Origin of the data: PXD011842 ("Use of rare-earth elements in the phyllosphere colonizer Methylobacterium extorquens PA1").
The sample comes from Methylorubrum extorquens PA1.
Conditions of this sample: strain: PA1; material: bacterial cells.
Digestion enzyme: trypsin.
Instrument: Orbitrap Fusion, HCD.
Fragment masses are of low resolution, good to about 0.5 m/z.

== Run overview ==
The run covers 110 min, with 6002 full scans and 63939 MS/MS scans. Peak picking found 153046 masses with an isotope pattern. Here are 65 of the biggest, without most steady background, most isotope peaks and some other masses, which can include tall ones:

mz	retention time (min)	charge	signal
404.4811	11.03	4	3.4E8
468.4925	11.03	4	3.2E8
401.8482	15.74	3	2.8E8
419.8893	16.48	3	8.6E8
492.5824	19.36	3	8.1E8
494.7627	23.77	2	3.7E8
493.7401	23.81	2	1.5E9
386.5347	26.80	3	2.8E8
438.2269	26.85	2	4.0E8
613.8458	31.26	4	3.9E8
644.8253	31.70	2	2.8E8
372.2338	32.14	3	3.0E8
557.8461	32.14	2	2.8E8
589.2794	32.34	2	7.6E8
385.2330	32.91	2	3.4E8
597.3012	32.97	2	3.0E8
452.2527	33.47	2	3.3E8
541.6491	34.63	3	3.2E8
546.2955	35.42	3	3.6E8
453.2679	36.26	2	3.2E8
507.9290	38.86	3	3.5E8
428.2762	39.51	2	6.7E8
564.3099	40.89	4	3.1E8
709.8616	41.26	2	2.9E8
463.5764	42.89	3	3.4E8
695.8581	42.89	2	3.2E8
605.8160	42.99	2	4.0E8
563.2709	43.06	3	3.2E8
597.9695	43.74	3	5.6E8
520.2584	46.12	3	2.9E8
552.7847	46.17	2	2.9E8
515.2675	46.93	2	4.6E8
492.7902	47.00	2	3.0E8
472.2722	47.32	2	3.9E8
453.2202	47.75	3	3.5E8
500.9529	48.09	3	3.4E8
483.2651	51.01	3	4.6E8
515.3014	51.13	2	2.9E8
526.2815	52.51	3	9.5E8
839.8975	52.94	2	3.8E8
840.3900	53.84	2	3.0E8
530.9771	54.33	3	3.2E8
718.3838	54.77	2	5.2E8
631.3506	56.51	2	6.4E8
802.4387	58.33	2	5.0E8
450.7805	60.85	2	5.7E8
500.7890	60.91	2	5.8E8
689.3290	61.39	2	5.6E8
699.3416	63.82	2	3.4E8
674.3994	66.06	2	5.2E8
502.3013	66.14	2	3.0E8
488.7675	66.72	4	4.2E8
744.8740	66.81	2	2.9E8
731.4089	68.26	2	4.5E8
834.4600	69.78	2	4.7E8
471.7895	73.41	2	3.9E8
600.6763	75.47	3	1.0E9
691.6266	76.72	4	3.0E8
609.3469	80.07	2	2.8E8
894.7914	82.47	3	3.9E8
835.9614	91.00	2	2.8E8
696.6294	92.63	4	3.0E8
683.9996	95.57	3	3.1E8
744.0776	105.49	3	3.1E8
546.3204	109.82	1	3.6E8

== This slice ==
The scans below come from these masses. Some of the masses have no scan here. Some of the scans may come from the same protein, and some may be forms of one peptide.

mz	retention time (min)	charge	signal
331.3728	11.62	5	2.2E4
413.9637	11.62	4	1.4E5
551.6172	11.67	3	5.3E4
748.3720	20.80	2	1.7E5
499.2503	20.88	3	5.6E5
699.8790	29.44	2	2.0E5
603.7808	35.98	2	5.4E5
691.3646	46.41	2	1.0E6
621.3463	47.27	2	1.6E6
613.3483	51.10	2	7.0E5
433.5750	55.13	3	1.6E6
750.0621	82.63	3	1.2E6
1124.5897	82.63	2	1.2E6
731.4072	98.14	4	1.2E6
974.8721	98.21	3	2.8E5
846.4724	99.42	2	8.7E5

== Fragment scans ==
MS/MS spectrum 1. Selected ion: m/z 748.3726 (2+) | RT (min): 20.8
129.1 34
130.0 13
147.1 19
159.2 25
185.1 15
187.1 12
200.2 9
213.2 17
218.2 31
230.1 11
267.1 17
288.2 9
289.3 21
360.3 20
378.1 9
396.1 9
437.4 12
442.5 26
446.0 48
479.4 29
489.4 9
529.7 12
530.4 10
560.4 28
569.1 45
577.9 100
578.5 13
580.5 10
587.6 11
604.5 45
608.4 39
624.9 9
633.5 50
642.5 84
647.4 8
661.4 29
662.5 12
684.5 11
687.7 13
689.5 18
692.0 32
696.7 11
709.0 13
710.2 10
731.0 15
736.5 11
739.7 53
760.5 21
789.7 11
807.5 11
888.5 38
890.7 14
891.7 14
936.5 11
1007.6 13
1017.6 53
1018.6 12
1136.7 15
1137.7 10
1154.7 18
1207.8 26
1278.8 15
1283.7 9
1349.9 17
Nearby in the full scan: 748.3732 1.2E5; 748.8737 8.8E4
Hits:
#1 LVEHEQAEAEAAAK	secure
Labelled peaks: 577.9 (y11²⁺) | 642.5 (y12²⁺) | 739.7 (p-H2O²⁺) | 1017.6 (y10) | 633.5 (y12-H2O²⁺) | 604.5 (b11²⁺) | 569.1 (b10²⁺ or y11-H2O²⁺) | 608.4 (b5) | 888.5 (y9) | 129.1 (y1-H2O) | 692.0 (y13²⁺) | 218.2 (y2) | 479.4 (b4) | 560.4 (y6) | 1207.8 (b11) | 289.3 (y3) | 760.5 (y8) | 360.3 (y4) | 147.1 (y1) | 689.5 (y7) | 1154.7 (y11) | 1349.9 (b13) | 213.2 (b2) | 1278.8 (b12) | 1136.7 (b10 or y11-H2O) | 1007.6 (b9) | 1018.6 (y10 13C) | 807.5 (b7) | 936.5 (b8) | 736.5 (b6) | 580.5 (a5) | 489.4 (y5) | 200.2 (y2-H2O) | 1283.7 (y12)

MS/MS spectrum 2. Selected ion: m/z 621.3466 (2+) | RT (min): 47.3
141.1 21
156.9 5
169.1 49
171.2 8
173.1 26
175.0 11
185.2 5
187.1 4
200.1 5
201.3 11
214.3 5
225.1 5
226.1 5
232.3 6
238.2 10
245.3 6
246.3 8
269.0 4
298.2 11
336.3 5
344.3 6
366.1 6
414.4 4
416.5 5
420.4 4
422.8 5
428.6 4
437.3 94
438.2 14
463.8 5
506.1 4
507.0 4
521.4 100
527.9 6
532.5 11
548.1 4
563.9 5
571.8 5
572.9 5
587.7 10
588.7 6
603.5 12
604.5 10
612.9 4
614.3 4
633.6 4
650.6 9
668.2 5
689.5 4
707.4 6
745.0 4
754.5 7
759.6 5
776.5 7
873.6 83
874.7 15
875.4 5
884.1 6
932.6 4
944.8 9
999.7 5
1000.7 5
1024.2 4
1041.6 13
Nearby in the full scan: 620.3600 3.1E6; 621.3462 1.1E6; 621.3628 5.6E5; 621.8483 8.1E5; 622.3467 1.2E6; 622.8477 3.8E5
Hits:
#1 SLPAPSTTALAGR	secure
Labelled peaks: 521.4 (y11²⁺) | 437.3 (y9²⁺) | 873.6 (y9) | 173.1 (a2) | 874.7 (y9 13C) | 1041.6 (y11) | 175.0 (y1) | 298.2 (b3) | 201.3 (b2) | 944.8 (y10) | 776.5 (y8) | 232.3 (y2) | 416.5 (y4) | 214.3 (y2-H2O) | 689.5 (y7)

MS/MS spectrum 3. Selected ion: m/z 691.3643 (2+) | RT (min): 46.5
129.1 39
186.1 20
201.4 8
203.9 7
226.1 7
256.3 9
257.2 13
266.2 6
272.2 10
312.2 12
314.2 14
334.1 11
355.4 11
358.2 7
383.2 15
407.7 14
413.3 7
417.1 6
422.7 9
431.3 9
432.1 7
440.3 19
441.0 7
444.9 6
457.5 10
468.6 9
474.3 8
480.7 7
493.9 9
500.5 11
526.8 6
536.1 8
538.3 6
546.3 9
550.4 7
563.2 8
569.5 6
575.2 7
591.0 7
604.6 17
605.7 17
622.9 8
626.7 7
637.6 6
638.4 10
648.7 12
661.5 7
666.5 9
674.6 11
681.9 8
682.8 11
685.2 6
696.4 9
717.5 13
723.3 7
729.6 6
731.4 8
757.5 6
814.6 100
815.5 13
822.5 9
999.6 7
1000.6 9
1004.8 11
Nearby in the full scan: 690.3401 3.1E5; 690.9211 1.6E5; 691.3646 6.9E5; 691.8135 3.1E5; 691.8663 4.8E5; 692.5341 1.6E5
Hits:
#1 [-17.0265]-QEAAGKPLFANPR	secure
Labelled peaks: 814.6 (y7) | 440.3 (b5) | 604.6 (y5 or b12²⁺) | 383.2 (b4) | 407.7 (y7²⁺) | 815.5 (y7 13C) | 717.5 (y6) | 312.2 (b3) | 500.5 (y9²⁺) | 682.8 (p-H2O²⁺) | 272.2 (y2) | 536.1 (y10²⁺) | 550.4 (b6-H2O) | 999.6 (y9)

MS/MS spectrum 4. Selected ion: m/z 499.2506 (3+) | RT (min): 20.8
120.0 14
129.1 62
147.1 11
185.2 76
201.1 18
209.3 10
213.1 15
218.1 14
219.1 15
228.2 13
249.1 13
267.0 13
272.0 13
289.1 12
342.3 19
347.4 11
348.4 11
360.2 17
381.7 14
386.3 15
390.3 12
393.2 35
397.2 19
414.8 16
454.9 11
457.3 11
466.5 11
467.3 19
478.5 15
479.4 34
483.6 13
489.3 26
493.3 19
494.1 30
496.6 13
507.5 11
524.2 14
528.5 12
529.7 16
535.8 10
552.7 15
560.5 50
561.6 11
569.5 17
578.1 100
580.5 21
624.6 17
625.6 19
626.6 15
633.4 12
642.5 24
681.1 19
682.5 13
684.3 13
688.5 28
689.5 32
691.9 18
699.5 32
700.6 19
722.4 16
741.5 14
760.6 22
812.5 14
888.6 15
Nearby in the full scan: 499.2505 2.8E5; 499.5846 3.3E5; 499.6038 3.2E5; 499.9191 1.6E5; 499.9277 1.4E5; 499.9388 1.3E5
Same neutral mass as scan 1, at another charge and at about the same time. Shared peaks include that scan's y5, y6, y7, y8, y9, y11²⁺, y12²⁺ and y13²⁺.
Hits:
#1 LVEHEQAEAEAAAK	secure
Labelled peaks: 578.1 (y11²⁺) | 185.2 (a2) | 129.1 (y1-H2O) | 560.5 (y6) | 479.4 (b4) | 689.5 (y7) | 489.3 (y5) | 642.5 (y12²⁺) | 760.6 (y8) | 342.3 (b3 or y4-H2O) | 691.9 (y13²⁺) | 360.2 (y4) | 888.6 (y9) | 218.1 (y2) | 289.1 (y3) | 561.6 (y6 13C) | 147.1 (y1)

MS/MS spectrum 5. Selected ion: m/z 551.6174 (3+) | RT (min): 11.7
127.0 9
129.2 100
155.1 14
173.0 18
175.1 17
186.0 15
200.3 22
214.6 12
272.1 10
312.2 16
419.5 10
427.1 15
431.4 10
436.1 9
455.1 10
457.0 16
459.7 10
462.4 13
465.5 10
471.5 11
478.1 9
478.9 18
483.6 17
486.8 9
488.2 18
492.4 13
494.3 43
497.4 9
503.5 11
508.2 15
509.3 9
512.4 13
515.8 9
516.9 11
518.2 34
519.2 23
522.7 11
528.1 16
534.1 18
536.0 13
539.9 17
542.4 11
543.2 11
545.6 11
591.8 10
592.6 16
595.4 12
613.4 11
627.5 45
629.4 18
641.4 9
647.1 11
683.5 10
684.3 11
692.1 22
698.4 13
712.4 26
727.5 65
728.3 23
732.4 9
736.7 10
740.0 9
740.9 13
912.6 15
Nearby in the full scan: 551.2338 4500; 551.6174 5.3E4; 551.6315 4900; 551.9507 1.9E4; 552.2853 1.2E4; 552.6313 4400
Hits:
#1 AKAEAAAKAEAEAEHR	secure
Labelled peaks: 727.5 (y14²⁺) | 627.5 (y12²⁺) | 712.4 (y6) | 200.3 (b2) | 692.1 (y13²⁺) | 175.1 (y1) | 457.0 (y8²⁺) | 312.2 (y2) | 912.6 (y8) | 512.4 (y4) | 595.4 (b7-H2O) | 613.4 (b7) | 542.4 (b6) | 591.8 (y11²⁺) | 740.0 (b15²⁺) | 641.4 (y5)

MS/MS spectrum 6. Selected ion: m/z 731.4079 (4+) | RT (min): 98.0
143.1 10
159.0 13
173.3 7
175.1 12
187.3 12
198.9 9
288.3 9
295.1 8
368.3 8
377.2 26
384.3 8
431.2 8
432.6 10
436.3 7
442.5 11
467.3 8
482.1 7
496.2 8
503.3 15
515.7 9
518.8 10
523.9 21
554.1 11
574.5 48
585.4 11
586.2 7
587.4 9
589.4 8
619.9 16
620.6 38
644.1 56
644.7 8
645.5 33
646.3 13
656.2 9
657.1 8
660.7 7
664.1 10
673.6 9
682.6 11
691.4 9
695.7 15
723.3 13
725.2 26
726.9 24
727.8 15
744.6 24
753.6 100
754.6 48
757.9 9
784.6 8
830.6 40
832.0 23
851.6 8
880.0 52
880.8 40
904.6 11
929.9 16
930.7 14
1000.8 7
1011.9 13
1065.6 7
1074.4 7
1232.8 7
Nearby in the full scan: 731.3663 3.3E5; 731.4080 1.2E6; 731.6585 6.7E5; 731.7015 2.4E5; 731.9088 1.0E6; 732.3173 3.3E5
Hits:
#1 RFDTLLDALADKQGDVVAAAVPLTPGLR	secure
Labelled peaks: 753.6 (y7) | 644.1 (b18³⁺) | 880.0 (b16²⁺) | 754.6 (y7 13C) | 830.6 (b15²⁺) | 377.2 (y7²⁺) | 744.6 (b13²⁺) | 929.9 (b17²⁺) | 503.3 (b4-NH3) | 175.1 (y1) | 554.1 (b15³⁺) | 288.3 (y2) | 691.4 (b20³⁺) | 656.2 (y6) | 587.4 (b16³⁺) | 431.2 (b7²⁺) | 173.3 (y3²⁺) | 1000.8 (b19²⁺) | 1065.6 (y11)

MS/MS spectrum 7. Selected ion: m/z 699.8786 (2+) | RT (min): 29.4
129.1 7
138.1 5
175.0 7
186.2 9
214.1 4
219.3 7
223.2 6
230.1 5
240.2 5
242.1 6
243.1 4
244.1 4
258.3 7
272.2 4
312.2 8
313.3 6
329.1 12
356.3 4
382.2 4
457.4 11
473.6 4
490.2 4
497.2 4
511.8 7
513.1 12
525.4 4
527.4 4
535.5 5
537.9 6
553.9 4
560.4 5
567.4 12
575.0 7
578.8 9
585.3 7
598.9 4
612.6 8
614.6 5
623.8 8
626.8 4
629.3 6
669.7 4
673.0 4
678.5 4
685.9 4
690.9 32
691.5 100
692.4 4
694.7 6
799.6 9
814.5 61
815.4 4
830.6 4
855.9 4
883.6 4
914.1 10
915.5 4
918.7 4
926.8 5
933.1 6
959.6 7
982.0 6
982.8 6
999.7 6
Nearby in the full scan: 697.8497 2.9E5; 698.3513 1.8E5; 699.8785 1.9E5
Relative to scan 3, this peptide measures about 17.03 Da heavier. Recurring here: that scan's y2, y7 and y9. Moved by the same mass: that scan's b3 to 329.1.
Hits:
#1 QEAAGKPLFANPR	secure
Labelled peaks: 814.5 (y7) | 690.9 (p-H2O²⁺) | 567.4 (b6-H2O) | 329.1 (b3) | 457.4 (y4 or b5) | 312.2 (b3-NH3) | 258.3 (b2) | 585.3 (b6) | 999.7 (y9) | 240.2 (b2-H2O) | 272.2 (y2) | 815.4 (y7 13C) | 382.2 (b4-H2O)

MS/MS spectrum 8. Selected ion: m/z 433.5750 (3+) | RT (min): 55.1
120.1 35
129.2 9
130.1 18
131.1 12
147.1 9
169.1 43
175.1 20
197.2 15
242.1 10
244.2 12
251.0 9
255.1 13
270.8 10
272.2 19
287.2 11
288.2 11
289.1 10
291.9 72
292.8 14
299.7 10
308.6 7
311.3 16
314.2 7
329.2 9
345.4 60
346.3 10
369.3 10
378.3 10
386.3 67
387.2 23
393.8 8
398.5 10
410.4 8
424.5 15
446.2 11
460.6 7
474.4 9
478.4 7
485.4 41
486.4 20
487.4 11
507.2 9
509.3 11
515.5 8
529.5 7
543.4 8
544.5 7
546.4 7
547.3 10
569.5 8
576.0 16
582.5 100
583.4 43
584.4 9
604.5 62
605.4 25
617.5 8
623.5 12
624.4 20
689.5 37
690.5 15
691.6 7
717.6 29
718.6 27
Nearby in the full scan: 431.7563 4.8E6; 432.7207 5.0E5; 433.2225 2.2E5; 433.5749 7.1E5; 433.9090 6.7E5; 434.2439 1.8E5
Hits:
#1 FRGWGLPVNPR	secure
Labelled peaks: 582.5 (y5) | 291.9 (y5²⁺) | 386.3 (y3) | 604.5 (b5) | 583.4 (y5 13C) | 485.4 (y4) | 120.1 (Imm-F) | 717.6 (b6) | 605.4 (b5 13C) | 387.2 (y3 13C) | 175.1 (y1) | 272.2 (y2) | 287.2 (b2-NH3) | 369.3 (y3-NH3) | 547.3 (b4)

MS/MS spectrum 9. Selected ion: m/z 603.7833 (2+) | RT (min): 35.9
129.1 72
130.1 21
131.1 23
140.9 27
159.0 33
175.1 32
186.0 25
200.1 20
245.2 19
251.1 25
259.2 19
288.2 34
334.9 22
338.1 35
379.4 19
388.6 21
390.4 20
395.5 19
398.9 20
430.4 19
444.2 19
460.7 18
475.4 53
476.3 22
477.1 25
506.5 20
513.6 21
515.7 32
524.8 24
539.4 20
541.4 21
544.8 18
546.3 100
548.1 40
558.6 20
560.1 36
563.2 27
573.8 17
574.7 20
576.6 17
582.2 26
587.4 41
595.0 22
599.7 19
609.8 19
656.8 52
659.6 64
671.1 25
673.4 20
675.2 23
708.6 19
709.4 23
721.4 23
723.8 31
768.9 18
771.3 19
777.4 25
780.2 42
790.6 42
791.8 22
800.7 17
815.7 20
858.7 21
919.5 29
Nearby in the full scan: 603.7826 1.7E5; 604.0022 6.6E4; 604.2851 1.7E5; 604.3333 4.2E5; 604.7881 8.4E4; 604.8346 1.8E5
Hits:
#1 SAEEMIAHYR	secure
Labelled peaks: 546.3 (y4) | 659.6 (y5) | 475.4 (y3) | 790.6 (y6) | 548.1 (b5) | 338.1 (y2) | 288.2 (b3) | 159.0 (b2) | 175.1 (y1) | 919.5 (y7) | 524.8 (y8²⁺) | 131.1 (a2) | 791.8 (y6 13C) | 595.0 (p-H2O²⁺) | 476.3 (y3 13C)

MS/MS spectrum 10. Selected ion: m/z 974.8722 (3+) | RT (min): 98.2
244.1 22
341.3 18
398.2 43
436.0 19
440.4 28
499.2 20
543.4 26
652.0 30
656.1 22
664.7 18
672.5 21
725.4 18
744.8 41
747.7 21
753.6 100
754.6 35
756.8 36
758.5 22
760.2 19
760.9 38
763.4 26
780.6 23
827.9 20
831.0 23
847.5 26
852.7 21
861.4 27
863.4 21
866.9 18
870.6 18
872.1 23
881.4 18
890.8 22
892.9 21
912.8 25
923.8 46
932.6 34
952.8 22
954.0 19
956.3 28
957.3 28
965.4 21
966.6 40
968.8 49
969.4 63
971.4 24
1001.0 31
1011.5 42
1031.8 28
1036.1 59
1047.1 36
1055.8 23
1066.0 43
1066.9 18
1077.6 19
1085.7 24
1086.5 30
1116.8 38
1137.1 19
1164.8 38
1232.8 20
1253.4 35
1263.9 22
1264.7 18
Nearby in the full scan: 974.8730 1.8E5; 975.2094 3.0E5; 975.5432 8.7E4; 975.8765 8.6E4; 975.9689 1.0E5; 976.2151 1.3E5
Same neutral mass as scan 6, at another charge and at about the same time. The peaks in common include that scan's b13²⁺, b19²⁺ and y7.
Hits:
#1 RFDTLLDALADKQGDVVAAAVPLTPGLR	probable
Labelled peaks: 753.6 (y7) | 1036.1 (b20²⁺) | 923.8 (y9) | 744.8 (b13²⁺) | 1164.8 (y12) | 1116.8 (b10) | 756.8 (b22³⁺) | 754.6 (y7 13C) | 932.6 (b8) | 1001.0 (b19²⁺) | 956.3 (b18-H2O²⁺) | 1031.8 (y21²⁺) | 861.4 (b7) | 543.4 (y5) | 1085.7 (b21²⁺) | 1263.9 (y13) | 965.4 (b18²⁺) | 852.7 (y8) | 664.7 (y20³⁺) | 1264.7 (y13 13C)

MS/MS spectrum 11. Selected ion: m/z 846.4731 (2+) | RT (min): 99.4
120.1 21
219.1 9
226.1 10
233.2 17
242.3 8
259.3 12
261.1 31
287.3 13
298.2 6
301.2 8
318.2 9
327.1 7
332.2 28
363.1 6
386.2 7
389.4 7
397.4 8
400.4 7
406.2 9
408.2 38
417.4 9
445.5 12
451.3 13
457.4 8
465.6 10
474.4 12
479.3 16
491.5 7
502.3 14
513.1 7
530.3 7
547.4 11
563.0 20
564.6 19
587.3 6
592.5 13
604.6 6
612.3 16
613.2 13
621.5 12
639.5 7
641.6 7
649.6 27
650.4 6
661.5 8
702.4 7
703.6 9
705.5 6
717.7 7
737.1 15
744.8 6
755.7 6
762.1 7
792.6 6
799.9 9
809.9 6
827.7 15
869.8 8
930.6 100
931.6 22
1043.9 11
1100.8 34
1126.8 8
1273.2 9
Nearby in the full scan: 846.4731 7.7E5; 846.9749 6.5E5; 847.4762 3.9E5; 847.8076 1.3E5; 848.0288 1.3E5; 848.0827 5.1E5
Hits:
#1 FLFALGIPQIGESTAK	secure
Labelled peaks: 930.6 (y9) | 408.2 (b3) | 1100.8 (y11 or b10) | 261.1 (b2) | 649.6 (b6) | 931.6 (y9 13C) | 564.6 (a5) | 233.2 (a2) | 479.3 (b4) | 592.5 (y6 or b5) | 451.3 (a4) | 621.5 (a6) | 1043.9 (y10) | 406.2 (y4) | 417.4 (y8²⁺) | 301.2 (y3-H2O) | 389.4 (y4-NH3) | 705.5 (y7) | 650.4 (b6 13C)

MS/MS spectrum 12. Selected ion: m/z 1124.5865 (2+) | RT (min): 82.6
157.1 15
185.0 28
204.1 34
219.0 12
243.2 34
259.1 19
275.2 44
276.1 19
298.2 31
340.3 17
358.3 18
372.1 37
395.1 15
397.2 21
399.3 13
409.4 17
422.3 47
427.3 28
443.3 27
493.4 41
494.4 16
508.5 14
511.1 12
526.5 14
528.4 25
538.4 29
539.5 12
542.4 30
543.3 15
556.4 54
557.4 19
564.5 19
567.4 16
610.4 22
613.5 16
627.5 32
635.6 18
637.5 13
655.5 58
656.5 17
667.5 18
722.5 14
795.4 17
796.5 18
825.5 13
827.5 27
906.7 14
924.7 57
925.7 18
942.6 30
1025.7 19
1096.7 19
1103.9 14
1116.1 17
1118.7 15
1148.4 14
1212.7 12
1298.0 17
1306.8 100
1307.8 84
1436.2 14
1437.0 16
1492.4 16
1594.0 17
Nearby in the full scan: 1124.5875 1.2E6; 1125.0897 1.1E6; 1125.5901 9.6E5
Hits:
#1 ALLEEVGTEPLATTTSAAAFAGK	secure
Labelled peaks: 1306.8 (y14) | 1307.8 (y14 13C) | 655.5 (b6) | 924.7 (y10) | 556.4 (b5) | 422.3 (y4) | 275.2 (y3) | 493.4 (y5) | 204.1 (y2) | 627.5 (a6) | 298.2 (b3) | 942.6 (b9) | 538.4 (b5-H2O) | 427.3 (b4) | 185.0 (b2) | 528.4 (a5) | 557.4 (b5 13C) | 564.5 (y6) | 1096.7 (y12) | 1025.7 (y11) | 635.6 (y7) | 925.7 (y10 13C) | 795.4 (b8-H2O) | 1594.0 (y17) | 409.4 (b4-H2O) | 656.5 (b6 13C) | 494.4 (y5 13C) | 157.1 (a2) | 722.5 (y8) | 399.3 (a4) | 637.5 (b6-H2O) | 539.5 (b5-H2O 13C)

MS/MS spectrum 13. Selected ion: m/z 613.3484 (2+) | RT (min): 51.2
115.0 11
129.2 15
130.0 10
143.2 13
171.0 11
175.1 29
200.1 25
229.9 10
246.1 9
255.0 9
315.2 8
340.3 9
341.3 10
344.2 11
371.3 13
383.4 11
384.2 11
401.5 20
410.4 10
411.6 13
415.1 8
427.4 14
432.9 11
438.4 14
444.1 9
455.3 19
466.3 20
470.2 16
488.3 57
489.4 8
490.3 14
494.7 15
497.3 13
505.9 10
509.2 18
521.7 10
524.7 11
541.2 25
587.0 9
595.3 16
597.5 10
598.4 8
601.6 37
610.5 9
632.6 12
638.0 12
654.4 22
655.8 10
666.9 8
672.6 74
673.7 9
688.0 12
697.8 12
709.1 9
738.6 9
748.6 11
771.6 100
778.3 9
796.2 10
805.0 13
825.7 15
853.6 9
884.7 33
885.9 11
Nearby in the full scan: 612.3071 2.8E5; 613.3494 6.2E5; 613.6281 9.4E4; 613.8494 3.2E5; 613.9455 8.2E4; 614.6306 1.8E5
Hits:
#1 AAAQLVALSPER	secure
Labelled peaks: 771.6 (y7) | 672.6 (y6) | 488.3 (y4) | 601.6 (y5) | 884.7 (y8) | 401.5 (y3) | 455.3 (b5) | 825.7 (b9) | 438.4 (b5-NH3) | 427.4 (a5) | 143.2 (b2) | 383.4 (y3-H2O) | 885.9 (y8 13C) | 738.6 (b8) | 673.7 (y6 13C) | 489.4 (y4 13C)

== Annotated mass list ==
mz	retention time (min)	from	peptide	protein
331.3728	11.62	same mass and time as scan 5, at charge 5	AKAEAAAKAEAEAEHR	tolA
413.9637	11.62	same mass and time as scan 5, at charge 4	AKAEAAAKAEAEAEHR	tolA
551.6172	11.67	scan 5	AKAEAAAKAEAEAEHR	tolA
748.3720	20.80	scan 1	LVEHEQAEAEAAAK	tolA
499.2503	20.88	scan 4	LVEHEQAEAEAAAK	tolA
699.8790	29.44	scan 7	QEAAGKPLFANPR	ligA
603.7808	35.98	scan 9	SAEEMIAHYR	ligA
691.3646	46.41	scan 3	[-17.0265]-QEAAGKPLFANPR	ligA
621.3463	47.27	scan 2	SLPAPSTTALAGR	Transporter substrate-binding domain-containing protein (A0AAX3WAR9)
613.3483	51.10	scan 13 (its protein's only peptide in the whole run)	AAAQLVALSPER	DUF4336 domain-containing protein (A0A2N9AKL0) (rests on one peptide)
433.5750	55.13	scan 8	FRGWGLPVNPR	ligA
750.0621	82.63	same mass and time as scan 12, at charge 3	ALLEEVGTEPLATTTSAAAFAGK	ligA
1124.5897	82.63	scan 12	ALLEEVGTEPLATTTSAAAFAGK	ligA
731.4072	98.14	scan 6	RFDTLLDALADKQGDVVAAAVPLTPGLR	Transporter substrate-binding domain-containing protein (A0AAX3WAR9)
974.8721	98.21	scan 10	RFDTLLDALADKQGDVVAAAVPLTPGLR	Transporter substrate-binding domain-containing protein (A0AAX3WAR9)
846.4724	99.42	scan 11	FLFALGIPQIGESTAK	ligA

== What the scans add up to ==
- Scans 1, 4 and 5: 2 peptides of Cell envelope integrity protein TolA (tolA, A0AAX3WGU8, Methylorubrum extorquens). These scans cover residues 203-216 and 262-277 of its 471 residues.
- Scans 2, 6 and 10: 2 peptides of Transporter substrate-binding domain-containing protein (KEC54_17800, A0AAX3WAR9, Methylorubrum extorquens). These scans cover residues 123-150 and 173-185 of its 307 residues.
- Scans 3, 7, 8, 9, 11 and 12: 5 peptides of DNA ligase (ligA, A9VWA4, Methylorubrum extorquens). These scans cover residues 204-216, 261-271, 277-286, 570-585 and 721-743 of its 814 residues.